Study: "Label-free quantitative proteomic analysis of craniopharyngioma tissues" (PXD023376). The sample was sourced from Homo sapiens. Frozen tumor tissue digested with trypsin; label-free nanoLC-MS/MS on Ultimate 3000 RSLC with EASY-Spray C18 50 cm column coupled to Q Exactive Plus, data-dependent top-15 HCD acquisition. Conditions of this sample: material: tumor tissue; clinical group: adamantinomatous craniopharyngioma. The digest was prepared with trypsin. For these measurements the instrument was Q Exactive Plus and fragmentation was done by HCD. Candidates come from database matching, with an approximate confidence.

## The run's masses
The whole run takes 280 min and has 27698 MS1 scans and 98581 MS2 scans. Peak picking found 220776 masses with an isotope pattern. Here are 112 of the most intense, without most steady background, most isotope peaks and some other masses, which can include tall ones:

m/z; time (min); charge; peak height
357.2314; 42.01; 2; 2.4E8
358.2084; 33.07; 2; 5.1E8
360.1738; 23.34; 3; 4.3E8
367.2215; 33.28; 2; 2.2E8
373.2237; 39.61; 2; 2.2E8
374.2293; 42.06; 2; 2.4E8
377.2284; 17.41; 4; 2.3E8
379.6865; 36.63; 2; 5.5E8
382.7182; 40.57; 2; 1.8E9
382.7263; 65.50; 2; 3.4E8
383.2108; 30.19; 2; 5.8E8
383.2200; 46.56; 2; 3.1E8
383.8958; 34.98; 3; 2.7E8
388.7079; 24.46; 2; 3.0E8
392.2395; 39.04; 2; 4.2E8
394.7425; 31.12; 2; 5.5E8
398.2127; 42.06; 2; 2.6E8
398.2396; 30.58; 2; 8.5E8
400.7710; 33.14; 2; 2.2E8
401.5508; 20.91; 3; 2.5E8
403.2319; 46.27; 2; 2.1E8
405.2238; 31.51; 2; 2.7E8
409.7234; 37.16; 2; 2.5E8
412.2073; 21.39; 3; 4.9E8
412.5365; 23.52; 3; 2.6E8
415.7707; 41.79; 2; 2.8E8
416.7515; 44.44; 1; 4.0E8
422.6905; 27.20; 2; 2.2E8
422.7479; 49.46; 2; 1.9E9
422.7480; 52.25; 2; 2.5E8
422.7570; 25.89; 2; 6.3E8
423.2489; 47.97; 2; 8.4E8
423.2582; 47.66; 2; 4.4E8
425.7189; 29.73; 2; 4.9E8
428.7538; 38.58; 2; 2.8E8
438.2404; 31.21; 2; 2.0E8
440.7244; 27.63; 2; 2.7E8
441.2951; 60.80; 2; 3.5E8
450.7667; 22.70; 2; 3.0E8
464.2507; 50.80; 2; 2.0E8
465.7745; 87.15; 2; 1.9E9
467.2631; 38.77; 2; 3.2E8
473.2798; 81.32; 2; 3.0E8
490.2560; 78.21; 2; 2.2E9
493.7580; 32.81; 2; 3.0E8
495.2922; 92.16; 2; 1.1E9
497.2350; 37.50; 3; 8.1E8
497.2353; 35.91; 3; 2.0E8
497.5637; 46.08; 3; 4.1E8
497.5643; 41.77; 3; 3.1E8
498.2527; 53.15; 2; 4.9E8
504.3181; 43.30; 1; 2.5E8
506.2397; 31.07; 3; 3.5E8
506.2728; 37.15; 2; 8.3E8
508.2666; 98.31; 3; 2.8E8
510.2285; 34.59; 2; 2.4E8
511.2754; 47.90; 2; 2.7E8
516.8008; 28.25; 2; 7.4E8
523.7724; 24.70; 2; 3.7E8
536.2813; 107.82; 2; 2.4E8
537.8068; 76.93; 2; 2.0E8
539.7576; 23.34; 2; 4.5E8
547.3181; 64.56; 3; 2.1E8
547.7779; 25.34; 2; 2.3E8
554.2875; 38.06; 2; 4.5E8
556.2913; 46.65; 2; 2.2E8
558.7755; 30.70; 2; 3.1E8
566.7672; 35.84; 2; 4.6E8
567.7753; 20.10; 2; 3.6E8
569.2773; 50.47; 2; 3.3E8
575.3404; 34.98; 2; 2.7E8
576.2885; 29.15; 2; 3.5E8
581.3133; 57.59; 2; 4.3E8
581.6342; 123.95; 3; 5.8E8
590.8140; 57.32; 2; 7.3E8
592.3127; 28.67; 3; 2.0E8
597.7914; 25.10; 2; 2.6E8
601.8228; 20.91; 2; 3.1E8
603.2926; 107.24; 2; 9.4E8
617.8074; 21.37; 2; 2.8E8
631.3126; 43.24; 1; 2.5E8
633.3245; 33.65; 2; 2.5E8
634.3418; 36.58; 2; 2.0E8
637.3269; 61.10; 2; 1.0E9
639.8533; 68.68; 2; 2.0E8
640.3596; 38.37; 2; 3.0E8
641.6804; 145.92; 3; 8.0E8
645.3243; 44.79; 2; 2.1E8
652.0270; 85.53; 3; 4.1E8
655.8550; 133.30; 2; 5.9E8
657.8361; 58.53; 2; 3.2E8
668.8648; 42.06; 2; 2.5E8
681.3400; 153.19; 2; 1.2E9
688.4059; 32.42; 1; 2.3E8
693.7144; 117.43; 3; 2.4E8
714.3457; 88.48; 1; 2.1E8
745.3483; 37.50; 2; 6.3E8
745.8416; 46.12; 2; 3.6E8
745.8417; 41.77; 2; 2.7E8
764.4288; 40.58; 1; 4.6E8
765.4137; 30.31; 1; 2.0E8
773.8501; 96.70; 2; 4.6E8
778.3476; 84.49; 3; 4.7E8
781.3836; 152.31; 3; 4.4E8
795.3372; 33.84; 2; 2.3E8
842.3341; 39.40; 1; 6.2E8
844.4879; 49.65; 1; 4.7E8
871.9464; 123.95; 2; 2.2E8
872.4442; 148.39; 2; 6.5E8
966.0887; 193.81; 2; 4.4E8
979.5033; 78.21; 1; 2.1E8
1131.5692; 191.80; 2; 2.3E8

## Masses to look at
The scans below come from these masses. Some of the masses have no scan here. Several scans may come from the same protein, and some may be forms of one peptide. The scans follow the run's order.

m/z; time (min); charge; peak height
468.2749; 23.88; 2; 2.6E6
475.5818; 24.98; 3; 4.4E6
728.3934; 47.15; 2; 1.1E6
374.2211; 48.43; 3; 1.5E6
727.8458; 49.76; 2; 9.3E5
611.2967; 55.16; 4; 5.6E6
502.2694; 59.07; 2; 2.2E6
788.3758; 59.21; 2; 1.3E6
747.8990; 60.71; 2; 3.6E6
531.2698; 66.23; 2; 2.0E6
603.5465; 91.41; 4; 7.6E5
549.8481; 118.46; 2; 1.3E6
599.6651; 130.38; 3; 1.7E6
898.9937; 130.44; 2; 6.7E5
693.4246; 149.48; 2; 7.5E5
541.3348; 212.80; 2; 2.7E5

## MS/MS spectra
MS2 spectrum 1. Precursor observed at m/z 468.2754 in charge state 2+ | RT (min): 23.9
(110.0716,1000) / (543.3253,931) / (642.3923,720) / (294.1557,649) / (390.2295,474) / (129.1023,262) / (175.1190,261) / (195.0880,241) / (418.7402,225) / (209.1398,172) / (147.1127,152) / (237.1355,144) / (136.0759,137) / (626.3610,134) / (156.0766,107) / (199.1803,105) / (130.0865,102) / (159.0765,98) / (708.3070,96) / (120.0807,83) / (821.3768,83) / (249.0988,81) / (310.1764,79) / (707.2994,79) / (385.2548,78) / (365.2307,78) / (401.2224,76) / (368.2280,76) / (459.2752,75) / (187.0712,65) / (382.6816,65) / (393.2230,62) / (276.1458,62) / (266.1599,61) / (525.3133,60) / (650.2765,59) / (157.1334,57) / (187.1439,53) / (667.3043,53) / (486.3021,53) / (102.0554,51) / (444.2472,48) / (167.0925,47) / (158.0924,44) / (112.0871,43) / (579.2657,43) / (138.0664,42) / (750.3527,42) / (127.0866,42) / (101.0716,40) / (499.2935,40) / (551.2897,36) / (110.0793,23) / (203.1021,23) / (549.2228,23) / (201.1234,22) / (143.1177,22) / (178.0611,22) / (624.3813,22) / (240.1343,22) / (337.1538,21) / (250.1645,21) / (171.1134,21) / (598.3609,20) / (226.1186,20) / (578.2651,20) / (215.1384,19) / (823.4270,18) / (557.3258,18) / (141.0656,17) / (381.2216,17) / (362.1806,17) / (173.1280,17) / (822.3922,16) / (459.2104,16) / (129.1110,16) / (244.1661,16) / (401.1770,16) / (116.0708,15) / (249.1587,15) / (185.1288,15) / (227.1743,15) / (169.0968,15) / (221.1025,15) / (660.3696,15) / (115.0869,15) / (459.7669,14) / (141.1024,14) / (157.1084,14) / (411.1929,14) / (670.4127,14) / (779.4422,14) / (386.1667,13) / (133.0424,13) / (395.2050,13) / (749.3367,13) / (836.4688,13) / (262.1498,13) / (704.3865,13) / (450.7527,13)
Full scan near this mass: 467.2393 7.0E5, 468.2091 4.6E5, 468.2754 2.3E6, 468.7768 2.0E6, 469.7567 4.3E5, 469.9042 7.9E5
Hits:
- VGHVGTPLR	high
From: Extracellular matrix organizing protein FRAS1 (FRAS1, Q86XX4)
Peaks accounted for: H immonium 110.0716 | y5 543.3253 | y6 642.3923 | b3 294.1557 | y7^2+ 390.2295 | a2 129.1023 | y1 175.1190 | GH internal 195.0880 | y8^2+ 418.7402 | HV-28 internal 209.1398 | HV internal 237.1355 | GT internal 159.0765 | y3 385.2548 | a4 365.2307 | y3-17 368.2280 | b4 393.2230 | b6^2+ 276.1458 | a3 266.1599 | y5-18 525.3133 | y4 486.3021 | GH-28 internal 167.0925 | y1-17 158.0924 | R-17 immonium 112.0871 | b6 551.2897 | y6-18 624.3813 | GT-18 internal 141.0656 | b8^2+ 381.2216 | parent-17^2+ 459.7669 | y1-18 157.1084 | y7 779.4422 | HVGT internal 395.2050 | y8 836.4688

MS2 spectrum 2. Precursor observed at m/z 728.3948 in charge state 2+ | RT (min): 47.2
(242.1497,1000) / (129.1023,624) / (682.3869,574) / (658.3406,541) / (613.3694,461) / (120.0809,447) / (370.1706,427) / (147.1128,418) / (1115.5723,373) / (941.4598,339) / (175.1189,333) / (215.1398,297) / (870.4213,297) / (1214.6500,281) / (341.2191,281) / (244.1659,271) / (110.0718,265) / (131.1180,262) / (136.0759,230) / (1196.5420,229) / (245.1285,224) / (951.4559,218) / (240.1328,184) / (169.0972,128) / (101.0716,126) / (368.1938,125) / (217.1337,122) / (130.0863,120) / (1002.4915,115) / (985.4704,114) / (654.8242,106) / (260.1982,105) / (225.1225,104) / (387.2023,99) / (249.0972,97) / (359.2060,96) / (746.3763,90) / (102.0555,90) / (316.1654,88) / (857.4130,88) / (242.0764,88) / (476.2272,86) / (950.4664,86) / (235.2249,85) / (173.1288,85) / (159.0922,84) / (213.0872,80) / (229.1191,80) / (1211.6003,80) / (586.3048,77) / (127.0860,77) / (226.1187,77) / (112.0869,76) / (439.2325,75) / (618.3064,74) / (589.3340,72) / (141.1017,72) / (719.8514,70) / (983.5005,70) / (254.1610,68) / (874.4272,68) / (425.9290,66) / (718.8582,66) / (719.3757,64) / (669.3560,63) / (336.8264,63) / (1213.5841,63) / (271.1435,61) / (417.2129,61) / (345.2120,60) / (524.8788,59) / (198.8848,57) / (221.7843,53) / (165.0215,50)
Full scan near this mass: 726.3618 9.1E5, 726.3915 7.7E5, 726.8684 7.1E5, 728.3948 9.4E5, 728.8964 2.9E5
Hits:
- IQVLQQQNEDLK	high
From: Microtubule-associated tumor suppressor candidate 2 (MTUS2, Q5JR59)
Peaks accounted for: b2 242.1497 | y1-18 129.1023 | y1 147.1128 | y9 1115.5723 | y10 1214.6500 | b3 341.2191 | Q immonium 101.0716 | y1-17 130.0863 | y8 1002.4915 | y8-17 985.4704 | y2 260.1982 | b2-17 225.1225 | y6 746.3763 | E immonium 102.0555 | y7-17 857.4130 | y5 618.3064 | y7 874.4272 | parent-18^2+ 719.3757

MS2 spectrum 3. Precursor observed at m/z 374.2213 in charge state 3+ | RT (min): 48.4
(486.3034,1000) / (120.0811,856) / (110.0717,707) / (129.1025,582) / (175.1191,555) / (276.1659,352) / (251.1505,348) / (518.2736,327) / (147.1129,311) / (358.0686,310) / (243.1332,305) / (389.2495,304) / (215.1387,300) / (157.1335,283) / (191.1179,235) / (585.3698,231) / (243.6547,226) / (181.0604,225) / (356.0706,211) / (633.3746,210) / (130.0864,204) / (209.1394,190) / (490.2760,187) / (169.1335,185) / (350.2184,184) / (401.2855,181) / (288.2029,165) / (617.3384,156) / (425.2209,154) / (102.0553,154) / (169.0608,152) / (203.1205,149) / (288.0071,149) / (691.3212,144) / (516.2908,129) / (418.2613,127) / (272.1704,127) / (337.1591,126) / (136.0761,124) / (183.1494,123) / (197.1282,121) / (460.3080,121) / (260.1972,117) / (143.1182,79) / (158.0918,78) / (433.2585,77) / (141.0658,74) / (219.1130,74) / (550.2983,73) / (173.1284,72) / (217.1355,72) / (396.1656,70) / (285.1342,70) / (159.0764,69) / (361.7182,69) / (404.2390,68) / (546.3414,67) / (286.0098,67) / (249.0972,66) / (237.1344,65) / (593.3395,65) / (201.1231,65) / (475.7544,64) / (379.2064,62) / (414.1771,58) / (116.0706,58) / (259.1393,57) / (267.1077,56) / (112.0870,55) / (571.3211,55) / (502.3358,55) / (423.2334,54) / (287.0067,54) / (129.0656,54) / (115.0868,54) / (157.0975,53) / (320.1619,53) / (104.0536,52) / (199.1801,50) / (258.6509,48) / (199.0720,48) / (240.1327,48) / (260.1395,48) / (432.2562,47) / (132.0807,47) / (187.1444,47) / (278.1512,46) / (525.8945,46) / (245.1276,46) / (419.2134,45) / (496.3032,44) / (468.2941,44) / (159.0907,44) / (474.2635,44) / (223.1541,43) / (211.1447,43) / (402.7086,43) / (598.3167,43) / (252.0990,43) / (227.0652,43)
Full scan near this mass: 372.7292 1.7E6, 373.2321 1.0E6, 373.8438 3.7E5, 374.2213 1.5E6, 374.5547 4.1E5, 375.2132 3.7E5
Hits:
- EGVLHVPITR	high
From: Extracellular matrix organizing protein FRAS1 (FRAS1, Q86XX4)
Peaks accounted for: y4 486.3034 | H immonium 110.0717 | y1 175.1191 | y2 276.1659 | b5-18 518.2736 | y3 389.2495 | y5 585.3698 | y4^2+ 243.6547 | VLH internal 350.2184 | b6-18 617.3384 | a1 102.0553 | b2-18 169.0608 | y7^2+ 418.2613 | y1-17 158.0918 | a2 159.0764 | y6^2+ 361.7182 | y2-17 259.1393 | R-17 immonium 112.0870 | y9^2+ 496.3032 | y4-18 468.2941

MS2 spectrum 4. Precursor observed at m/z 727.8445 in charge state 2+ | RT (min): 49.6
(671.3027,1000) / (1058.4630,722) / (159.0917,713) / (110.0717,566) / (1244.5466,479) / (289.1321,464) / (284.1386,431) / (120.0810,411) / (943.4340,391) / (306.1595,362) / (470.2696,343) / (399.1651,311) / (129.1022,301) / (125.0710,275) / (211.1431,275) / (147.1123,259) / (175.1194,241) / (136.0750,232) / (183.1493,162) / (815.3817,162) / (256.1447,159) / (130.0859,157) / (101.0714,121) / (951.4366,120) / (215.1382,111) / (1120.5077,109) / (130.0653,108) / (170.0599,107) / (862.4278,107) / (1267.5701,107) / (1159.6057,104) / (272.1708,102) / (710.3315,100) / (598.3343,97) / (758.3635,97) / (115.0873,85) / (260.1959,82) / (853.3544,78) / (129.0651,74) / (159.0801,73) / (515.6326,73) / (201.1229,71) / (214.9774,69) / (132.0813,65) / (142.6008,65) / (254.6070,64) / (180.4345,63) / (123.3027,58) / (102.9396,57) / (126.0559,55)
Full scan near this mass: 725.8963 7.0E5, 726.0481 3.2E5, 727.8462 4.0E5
Hits:
- IPWDQGC[+57.0215]QPTPR	high
From: Keratin, type I cytoskeletal 39 (KRT39, Q6A163) (or a close relative)
Peaks accounted for: y11^2+ 671.3027 | y9 1058.4630 | W immonium 159.0917 | y10 1244.5466 | PW internal 284.1386 | y8 943.4340 | y4 470.2696 | PWD internal 399.1651 | b2 211.1431 | y1 175.1194 | a2 183.1493 | y7 815.3817 | PW-28 internal 256.1447 | Q immonium 101.0714 | y2 272.1708 | y5 598.3343 | y6 758.3635

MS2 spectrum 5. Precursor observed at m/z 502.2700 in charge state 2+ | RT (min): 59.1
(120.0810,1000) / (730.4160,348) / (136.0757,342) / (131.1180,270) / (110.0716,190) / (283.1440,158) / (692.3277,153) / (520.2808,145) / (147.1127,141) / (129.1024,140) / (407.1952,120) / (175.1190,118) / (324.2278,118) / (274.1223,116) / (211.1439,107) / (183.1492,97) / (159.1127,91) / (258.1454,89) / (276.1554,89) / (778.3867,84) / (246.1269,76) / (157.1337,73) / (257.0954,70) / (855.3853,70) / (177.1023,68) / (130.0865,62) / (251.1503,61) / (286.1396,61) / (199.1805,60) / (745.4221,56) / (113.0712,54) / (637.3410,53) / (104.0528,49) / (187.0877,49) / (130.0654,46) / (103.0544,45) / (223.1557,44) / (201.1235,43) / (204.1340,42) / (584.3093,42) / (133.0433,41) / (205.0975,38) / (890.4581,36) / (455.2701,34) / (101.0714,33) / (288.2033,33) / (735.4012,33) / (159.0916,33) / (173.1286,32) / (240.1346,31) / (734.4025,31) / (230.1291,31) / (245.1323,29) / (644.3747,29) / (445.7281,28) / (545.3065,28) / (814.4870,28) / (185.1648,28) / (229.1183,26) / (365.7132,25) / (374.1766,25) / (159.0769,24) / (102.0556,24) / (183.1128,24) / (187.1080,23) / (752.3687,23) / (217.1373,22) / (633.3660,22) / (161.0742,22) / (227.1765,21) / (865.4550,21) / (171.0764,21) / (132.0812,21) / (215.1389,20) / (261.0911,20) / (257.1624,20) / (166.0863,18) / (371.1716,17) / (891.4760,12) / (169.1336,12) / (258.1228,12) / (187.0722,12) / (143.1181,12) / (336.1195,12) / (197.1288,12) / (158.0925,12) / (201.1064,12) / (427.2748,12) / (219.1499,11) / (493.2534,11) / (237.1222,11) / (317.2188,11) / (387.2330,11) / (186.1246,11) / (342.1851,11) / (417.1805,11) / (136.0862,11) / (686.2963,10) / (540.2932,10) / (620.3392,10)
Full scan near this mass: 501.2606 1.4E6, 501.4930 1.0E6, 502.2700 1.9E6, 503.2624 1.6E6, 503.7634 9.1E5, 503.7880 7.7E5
Hits:
- IC[+57.0215]PILMEK	high
From: Deoxyribonuclease gamma (DNASE1L3, Q13609)
Peaks accounted for: y6 730.4160 | y4 520.2808 | y1 147.1127 | y1-18 129.1024 | y3 407.1952 | PIL internal 324.2278 | b2 274.1223 | y2-18 258.1454 | y2 276.1554 | a2 246.1269 | y1-17 130.0865 | M immonium 104.0528 | PILME internal 584.3093 | C(cam) immonium 133.0433 | y7 890.4581 | PILM internal 455.2701 | y7^2+ 445.7281 | y6^2+ 365.7132 | LME internal 374.1766 | E immonium 102.0556 | y5 633.3660 | b3 371.1716

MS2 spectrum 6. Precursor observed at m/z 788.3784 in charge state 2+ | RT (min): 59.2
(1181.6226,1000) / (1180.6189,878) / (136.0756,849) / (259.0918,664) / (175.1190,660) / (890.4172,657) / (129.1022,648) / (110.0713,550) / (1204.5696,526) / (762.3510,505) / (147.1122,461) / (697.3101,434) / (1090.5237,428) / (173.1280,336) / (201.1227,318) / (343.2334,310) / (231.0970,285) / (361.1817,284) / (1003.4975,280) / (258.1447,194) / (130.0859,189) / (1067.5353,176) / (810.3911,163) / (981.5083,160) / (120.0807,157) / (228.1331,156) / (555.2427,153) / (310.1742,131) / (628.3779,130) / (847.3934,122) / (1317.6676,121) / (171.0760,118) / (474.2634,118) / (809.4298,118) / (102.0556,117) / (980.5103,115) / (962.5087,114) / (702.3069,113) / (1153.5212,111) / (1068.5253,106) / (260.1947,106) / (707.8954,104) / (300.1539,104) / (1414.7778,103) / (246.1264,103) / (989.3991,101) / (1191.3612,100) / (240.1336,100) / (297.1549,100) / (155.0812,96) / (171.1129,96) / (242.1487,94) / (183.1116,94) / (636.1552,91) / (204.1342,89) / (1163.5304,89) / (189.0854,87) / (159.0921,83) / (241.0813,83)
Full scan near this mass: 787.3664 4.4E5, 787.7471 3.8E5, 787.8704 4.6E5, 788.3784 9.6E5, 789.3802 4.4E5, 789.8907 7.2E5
Hits:
- EEINSLQC[+57.0215]QLGER	high
From: Keratin, type I cytoskeletal 39 (KRT39, Q6A163) (or a close relative)
Peaks accounted for: b2 259.0918 | y1 175.1190 | y7 890.4172 | y10 1204.5696 | y6 762.3510 | y9 1090.5237 | a2 231.0970 | y3 361.1817 | y8 1003.4975 | b5-18 555.2427 | y11 1317.6676 | y4 474.2634 | a1 102.0556 | LGE internal 300.1539 | b2-18 241.0813

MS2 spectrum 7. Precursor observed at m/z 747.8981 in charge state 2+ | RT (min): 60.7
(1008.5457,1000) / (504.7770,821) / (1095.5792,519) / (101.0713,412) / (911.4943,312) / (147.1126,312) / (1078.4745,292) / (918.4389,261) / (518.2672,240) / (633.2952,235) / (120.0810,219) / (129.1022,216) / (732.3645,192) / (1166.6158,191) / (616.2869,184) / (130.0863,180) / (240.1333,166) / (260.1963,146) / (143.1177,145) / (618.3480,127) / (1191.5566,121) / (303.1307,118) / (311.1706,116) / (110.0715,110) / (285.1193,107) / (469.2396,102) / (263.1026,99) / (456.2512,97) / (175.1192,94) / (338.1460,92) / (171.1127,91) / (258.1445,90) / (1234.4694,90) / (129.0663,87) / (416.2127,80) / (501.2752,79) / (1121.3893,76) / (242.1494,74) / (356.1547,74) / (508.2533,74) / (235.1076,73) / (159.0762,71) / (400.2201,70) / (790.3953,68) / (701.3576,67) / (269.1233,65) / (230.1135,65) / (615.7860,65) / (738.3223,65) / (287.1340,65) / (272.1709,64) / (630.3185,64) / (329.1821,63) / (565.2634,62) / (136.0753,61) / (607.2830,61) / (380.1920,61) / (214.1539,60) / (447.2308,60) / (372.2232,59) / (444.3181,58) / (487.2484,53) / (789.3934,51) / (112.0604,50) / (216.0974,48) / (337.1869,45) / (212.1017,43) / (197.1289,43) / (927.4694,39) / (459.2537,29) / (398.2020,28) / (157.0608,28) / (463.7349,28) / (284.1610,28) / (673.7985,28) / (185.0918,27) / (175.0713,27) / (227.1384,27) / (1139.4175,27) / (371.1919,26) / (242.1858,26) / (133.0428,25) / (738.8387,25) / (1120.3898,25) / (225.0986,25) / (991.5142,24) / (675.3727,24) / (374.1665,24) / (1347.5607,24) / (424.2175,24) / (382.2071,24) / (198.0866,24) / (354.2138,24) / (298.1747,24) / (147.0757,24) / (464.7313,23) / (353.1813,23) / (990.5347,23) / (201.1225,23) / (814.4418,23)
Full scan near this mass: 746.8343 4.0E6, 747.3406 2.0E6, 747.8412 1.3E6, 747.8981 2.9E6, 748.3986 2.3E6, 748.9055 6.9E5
Hits:
- GLSAASPPLAETGAPR	high
From: ProSAAS (PCSK1N, Q9UHG2)
Peaks accounted for: y10 1008.5457 | y10^2+ 504.7770 | GA-28 internal 101.0713 | y9 911.4943 | y12 1166.6158 | b3-18 240.1333 | a2 143.1177 | b4-18 311.1706 | b6-18 469.2396 | y9^2+ 456.2512 | y1 175.1192 | b2 171.1127 | b3 258.1445 | GA internal 129.0663 | y5 501.2752 | SA internal 159.0762 | b5 400.2201 | y7 701.3576 | SAA internal 230.1135 | y2 272.1709 | y6 630.3185 | b4 329.1821 | a5 372.2232 | b6 487.2484 | SAA-18 internal 212.1017 | a6 459.2537 | SP internal 185.0918 | y10-17 991.5142 | b5-18 382.2071 | ASPP internal 353.1813 | y10-18 990.5347 | LS internal 201.1225 | y8 814.4418

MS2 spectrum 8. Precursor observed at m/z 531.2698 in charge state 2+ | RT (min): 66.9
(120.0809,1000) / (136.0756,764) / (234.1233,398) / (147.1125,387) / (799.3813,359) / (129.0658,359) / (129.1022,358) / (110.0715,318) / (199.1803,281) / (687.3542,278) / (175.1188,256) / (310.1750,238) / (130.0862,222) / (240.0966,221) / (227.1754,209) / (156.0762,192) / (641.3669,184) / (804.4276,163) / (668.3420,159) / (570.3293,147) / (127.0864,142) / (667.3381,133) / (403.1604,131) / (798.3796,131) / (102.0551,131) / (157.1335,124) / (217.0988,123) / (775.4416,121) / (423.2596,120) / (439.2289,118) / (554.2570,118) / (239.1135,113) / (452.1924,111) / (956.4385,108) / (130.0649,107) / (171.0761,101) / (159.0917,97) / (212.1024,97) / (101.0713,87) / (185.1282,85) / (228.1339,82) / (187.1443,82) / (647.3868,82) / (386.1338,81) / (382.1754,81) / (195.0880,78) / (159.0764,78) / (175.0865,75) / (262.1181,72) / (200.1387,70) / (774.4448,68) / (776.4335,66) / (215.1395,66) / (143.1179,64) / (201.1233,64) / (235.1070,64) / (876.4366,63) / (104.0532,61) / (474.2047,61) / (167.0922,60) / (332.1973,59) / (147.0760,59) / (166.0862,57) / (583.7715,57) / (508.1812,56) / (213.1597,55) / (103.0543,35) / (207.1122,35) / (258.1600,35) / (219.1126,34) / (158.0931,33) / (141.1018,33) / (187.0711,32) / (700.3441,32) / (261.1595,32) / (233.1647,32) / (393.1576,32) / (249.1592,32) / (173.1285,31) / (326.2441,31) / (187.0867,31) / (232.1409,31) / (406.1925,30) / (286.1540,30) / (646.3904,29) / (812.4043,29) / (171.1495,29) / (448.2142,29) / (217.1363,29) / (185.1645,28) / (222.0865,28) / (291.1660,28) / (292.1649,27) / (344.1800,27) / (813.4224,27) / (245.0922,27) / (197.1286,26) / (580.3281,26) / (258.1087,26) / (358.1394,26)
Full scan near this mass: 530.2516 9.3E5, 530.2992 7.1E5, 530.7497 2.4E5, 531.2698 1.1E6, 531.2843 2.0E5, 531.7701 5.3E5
Hits:
- EQYAFLYK	high
From: Deoxyribonuclease gamma (DNASE1L3, Q13609)
Peaks accounted for: F immonium 120.0809 | Y immonium 136.0756 | y1 147.1125 | y1-18 129.1022 | y2 310.1750 | y1-17 130.0862 | b2-18 240.0966 | y5 641.3669 | y6 804.4276 | y4 570.3293 | b3-18 403.1604 | a1 102.0551 | y3 423.2596 | Q immonium 101.0713 | YAF internal 382.1754 | b4-18 474.2047 | AFL internal 332.1973 | y2-18 292.1649 | b2 258.1087

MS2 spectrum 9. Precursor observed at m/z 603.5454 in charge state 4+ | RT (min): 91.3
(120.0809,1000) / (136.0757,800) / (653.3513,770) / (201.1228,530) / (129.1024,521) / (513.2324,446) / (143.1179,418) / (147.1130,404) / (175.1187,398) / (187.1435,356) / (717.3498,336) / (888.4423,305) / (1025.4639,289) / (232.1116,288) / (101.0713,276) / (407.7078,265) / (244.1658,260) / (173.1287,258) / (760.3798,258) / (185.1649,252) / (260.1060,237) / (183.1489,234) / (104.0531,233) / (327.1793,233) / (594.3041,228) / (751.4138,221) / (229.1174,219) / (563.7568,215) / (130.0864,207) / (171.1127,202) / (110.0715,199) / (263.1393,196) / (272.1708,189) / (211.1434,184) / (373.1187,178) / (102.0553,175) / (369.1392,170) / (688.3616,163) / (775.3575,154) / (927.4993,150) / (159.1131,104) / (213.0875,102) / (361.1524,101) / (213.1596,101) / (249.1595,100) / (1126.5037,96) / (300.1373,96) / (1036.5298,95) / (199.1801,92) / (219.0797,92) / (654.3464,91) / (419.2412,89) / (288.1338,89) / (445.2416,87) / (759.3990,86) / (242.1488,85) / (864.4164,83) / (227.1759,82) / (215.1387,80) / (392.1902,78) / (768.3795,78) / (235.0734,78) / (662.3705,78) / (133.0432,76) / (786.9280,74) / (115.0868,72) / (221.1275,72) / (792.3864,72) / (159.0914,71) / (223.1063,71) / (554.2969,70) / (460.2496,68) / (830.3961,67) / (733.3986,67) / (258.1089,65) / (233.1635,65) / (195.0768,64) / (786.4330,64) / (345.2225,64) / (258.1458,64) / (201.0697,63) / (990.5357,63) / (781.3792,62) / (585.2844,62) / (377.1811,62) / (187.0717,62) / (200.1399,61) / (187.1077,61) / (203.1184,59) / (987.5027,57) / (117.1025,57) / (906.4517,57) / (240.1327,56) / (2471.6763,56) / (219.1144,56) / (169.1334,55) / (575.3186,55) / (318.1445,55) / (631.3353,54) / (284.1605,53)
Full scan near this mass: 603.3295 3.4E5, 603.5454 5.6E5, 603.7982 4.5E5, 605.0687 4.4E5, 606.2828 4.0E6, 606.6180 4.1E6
Hits:
- KSPSPGYPLVC[+57.0215]VTPC[+57.0215]DPHFPR	high
From: Extracellular matrix organizing protein FRAS1 (FRAS1, Q86XX4)
Peaks accounted for: F immonium 120.0809 | Y immonium 136.0757 | y5 653.3513 | y8^2+ 513.2324 | y1 175.1187 | b7 717.3498 | y8 1025.4639 | b8^2+ 407.7078 | y5^2+ 327.1793 | y9^2+ 563.7568 | H immonium 110.0715 | y2 272.1708 | PC[+57.0215]D internal 373.1187 | b9 927.4993 | C[+57.0215]VT internal 361.1524 | y9 1126.5037 | y3 419.2412 | y6 768.3795 | C(cam) immonium 133.0432 | b6 554.2969 | b11-17^2+ 585.2844 | b5-18^2+ 240.1327 | PGY internal 318.1445

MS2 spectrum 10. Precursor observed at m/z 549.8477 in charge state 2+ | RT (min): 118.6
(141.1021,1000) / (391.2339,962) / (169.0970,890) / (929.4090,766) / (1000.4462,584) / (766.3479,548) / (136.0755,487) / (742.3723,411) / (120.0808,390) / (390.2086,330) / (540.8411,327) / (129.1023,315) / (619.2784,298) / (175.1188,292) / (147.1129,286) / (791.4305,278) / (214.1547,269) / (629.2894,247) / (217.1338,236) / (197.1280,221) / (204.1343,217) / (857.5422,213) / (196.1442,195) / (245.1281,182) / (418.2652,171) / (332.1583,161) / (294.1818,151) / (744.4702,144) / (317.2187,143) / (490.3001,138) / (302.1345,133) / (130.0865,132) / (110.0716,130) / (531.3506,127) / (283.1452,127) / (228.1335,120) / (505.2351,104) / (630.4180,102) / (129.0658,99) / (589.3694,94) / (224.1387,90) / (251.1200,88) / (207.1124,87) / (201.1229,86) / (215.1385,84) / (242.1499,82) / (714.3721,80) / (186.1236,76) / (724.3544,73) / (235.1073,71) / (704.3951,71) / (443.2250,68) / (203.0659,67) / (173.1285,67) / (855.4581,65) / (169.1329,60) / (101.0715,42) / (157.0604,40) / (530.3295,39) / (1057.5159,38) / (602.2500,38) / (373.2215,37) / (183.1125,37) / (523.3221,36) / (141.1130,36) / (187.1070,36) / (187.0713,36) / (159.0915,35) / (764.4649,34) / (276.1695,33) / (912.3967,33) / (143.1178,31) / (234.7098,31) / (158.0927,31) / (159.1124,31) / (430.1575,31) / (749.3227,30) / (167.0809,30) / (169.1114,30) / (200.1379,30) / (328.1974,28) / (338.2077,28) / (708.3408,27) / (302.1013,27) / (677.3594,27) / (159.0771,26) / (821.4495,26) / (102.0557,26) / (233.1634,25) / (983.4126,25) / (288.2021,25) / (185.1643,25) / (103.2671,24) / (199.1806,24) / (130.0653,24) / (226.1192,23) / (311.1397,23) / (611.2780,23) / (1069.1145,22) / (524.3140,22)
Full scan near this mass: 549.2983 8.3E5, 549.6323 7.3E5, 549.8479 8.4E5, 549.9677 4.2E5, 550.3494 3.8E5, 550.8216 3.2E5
Hits:
- QILNVLTLGK	high
From: Keratin, type I cytoskeletal 39 (KRT39, Q6A163) (or a close relative)
Peaks accounted for: parent-18^2+ 540.8411 | y1-18 129.1023 | y1 147.1129 | a2 214.1547 | y2 204.1343 | y8 857.5422 | y4 418.2652 | y3 317.2187 | y1-17 130.0865 | y5 531.3506 | y6 630.4180 | b2-18 224.1387 | b2 242.1499 | y2-18 186.1236 | a1 101.0715 | y2-17 187.1070 | b7-18 764.4649 | b3-17 338.2077
Probable co-eluting peptide: KAQDEGLLSDVVPFK (3+), giving b2 200.1379 | y2 294.1818 | b3 328.1974 | y3 391.2339 | b4 443.2250 | y4 490.3001 | y5 589.3694 | b6 629.2894 | y6 704.3951 | b7 742.3723 | y7 791.4305 | b8 855.4581 | b10 1057.5159

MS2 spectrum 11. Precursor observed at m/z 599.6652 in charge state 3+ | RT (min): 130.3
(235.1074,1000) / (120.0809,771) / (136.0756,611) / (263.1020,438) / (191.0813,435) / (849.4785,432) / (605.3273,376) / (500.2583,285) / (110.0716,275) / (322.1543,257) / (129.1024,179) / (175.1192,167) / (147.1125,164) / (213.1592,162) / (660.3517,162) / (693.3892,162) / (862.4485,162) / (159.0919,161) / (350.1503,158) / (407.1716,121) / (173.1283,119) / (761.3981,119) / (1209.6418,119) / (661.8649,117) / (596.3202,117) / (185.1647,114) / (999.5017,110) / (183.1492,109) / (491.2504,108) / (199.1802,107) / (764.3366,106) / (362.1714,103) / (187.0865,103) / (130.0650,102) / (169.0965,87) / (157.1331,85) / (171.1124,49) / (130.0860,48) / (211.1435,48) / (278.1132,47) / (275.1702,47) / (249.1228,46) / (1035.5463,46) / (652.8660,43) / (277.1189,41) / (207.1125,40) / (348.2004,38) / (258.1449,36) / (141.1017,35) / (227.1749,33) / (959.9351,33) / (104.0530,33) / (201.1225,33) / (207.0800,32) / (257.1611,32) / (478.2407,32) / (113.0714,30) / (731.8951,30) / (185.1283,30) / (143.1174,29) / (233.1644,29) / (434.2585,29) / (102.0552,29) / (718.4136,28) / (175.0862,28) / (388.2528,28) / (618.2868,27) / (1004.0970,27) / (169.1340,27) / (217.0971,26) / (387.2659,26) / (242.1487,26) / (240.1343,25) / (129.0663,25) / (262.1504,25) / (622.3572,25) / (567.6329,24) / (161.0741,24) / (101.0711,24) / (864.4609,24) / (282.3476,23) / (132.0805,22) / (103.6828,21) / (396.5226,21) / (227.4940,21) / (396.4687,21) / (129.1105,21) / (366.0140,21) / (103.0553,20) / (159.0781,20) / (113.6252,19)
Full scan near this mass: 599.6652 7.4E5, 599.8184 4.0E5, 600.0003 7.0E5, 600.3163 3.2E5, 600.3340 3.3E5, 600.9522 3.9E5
Hits:
- DFVIIPLHTTPETSVK	high
From: Deoxyribonuclease gamma (DNASE1L3, Q13609)
Peaks accounted for: a2 235.1074 | F immonium 120.0809 | b2 263.1020 | y11^2+ 605.3273 | y9^2+ 500.2583 | H immonium 110.0716 | y1-18 129.1024 | y1 147.1125 | VI internal 213.1592 | y6 660.3517 | y8 862.4485 | y7 761.3981 | y11 1209.6418 | y12^2+ 661.8649 | y11-18^2+ 596.3202 | VI-28 internal 185.1647 | y9 999.5017 | IP-28 internal 183.1492 | y9-18^2+ 491.2504 | II-28 internal 199.1802 | b3 362.1714 | y1-17 130.0860 | IP internal 211.1435 | y12-18^2+ 652.8660 | PLH internal 348.2004 | II internal 227.1749 | y4 434.2585 | E immonium 102.0552 | y13^2+ 718.4136
Probable co-eluting peptide: YWGVASFLQK (2+), giving y2 275.1702 | b2 350.1503 | y3 388.2528 | b3 407.1716 | y5 622.3572 | y6 693.3892 | y8 849.4785

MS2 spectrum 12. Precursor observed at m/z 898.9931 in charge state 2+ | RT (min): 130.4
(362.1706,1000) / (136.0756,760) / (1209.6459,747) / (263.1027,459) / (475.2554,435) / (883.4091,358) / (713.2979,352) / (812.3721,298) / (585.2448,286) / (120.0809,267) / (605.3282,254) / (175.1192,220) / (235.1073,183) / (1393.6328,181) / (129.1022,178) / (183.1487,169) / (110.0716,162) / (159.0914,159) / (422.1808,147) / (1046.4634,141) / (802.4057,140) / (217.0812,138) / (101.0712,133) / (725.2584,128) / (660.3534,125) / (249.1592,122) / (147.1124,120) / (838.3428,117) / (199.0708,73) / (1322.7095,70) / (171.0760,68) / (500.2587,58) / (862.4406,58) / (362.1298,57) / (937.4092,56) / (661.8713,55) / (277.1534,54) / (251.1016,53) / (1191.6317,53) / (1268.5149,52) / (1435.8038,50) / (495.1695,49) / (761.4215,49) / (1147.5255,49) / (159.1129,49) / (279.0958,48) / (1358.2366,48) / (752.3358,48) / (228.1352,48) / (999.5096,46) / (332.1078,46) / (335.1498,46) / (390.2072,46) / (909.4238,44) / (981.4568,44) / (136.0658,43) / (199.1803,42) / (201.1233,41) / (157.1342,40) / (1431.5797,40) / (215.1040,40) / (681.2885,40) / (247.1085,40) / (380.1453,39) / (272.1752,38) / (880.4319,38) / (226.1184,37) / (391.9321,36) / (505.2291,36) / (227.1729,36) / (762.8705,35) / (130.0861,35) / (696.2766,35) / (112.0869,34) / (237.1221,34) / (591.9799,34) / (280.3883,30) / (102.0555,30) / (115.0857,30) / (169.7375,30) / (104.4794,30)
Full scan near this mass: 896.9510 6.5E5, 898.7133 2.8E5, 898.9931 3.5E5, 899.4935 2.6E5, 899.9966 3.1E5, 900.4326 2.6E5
Same neutral mass as scan 11, at another charge and at about the same time. Shared peaks include that scan's y1, y6, y8, y9, y9^2+, y11, y11^2+ and y12^2+.
Hits:
- DFVIIPLHTTPETSVK	high
From: Deoxyribonuclease gamma (DNASE1L3, Q13609)
Peaks accounted for: b3 362.1706 | y11 1209.6459 | b2 263.1027 | b4 475.2554 | F immonium 120.0809 | y11^2+ 605.3282 | a2 235.1073 | y1-18 129.1022 | H immonium 110.0716 | y6 660.3534 | y1 147.1124 | y9^2+ 500.2587 | y8 862.4406 | y12^2+ 661.8713 | y11-18 1191.6317 | y13 1435.8038 | y9 999.5096 | II-28 internal 199.1803 | II internal 227.1729 | y1-17 130.0861 | E immonium 102.0555

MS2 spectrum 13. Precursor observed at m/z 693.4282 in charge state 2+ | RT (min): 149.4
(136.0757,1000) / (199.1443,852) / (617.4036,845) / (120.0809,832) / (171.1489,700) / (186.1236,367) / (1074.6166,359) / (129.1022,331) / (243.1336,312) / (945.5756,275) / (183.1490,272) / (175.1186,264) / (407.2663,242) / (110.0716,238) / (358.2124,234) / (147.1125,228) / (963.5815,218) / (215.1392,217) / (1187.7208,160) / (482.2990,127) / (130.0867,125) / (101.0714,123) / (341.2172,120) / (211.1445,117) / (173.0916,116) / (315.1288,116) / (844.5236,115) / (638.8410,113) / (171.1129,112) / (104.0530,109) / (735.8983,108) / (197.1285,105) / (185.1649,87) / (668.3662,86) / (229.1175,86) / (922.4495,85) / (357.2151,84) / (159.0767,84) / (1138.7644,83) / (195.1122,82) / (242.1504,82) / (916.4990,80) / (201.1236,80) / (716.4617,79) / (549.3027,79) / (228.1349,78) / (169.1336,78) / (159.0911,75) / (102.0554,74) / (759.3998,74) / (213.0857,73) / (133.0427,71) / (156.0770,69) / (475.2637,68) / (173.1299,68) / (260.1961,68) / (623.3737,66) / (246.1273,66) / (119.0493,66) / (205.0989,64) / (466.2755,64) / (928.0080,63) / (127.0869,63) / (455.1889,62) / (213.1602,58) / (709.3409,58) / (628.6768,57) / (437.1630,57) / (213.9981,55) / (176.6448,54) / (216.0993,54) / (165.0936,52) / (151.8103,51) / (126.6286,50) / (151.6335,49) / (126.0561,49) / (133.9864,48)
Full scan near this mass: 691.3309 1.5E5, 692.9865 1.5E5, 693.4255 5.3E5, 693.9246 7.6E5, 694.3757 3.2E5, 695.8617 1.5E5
Hits:
- VVIETGAVPIFIK	fairly high
From: Importin subunit alpha-6 (KPNA5, O15131)
Peaks accounted for: b2 199.1443 | y5 617.4036 | F immonium 120.0809 | a2 171.1489 | y10 1074.6166 | y1-18 129.1022 | y9 945.5756 | y3 407.2663 | PIF internal 358.2124 | y1 147.1125 | y11 1187.7208 | y1-17 130.0867 | y8 844.5236 | y6 716.4617 | GAV internal 228.1349 | E immonium 102.0554 | y2 260.1961

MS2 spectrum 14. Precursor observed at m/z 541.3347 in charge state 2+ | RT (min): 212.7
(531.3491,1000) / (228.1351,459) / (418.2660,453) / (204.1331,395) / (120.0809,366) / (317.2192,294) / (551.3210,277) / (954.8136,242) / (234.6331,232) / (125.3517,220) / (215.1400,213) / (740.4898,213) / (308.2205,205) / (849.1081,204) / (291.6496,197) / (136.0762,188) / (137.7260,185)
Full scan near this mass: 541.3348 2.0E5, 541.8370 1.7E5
Relative to scan 10, this peptide measures about 17.03 Da lighter. Recurring here: scan 10's y2, y3, y4 and y5.
Hits:
- [-17.0265]-QILNVLTLGK	fairly high
From: Keratin, type I cytoskeletal 39 (KRT39, Q6A163) (or a close relative)
Peaks accounted for: y5 531.3491 | LN internal 228.1351 | y4 418.2660 | y2 204.1331 | y3 317.2192 | b5 551.3210 | LT internal 215.1400

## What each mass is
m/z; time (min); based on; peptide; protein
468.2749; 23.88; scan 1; VGHVGTPLR; FRAS1
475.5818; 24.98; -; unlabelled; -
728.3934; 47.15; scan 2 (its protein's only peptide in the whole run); IQVLQQQNEDLK; MTUS2 (rests on one peptide)
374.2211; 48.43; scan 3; EGVLHVPITR; FRAS1
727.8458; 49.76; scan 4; IPWDQGC[+57.0215]QPTPR; KRT39 (or a close relative)
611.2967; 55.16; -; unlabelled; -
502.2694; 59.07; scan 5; IC[+57.0215]PILMEK; DNASE1L3
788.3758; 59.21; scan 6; EEINSLQC[+57.0215]QLGER; KRT39 (or a close relative)
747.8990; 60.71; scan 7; GLSAASPPLAETGAPR; PCSK1N
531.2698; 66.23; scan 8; EQYAFLYK; DNASE1L3
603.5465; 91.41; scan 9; KSPSPGYPLVC[+57.0215]VTPC[+57.0215]DPHFPR; FRAS1
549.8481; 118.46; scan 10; QILNVLTLGK; KRT39 (or a close relative)
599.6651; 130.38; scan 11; DFVIIPLHTTPETSVK; DNASE1L3
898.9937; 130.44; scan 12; DFVIIPLHTTPETSVK; DNASE1L3
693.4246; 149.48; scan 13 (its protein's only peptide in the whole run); VVIETGAVPIFIK; KPNA5 (rests on one peptide)
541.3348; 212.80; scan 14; [-17.0265]-QILNVLTLGK; KRT39 (or a close relative)

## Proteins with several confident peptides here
- Scans 1, 3 and 9: 3 peptides of Extracellular matrix organizing protein FRAS1 (FRAS1, Q86XX4). These scans cover residues 2930-2939, 3184-3204 and 3279-3287 of its 4008 residues.
- Scans 4, 6, 10 and 14: 3 peptides of Keratin, type I cytoskeletal 39 (KRT39, Q6A163). These scans cover residues 53-64, 204-213 and 236-248 of its 491 residues.
- Scans 5, 8, 11 and 12: 3 peptides of Deoxyribonuclease gamma (DNASE1L3, Q13609). These scans cover residues 67-74, 100-107 and 148-163 of its 305 residues.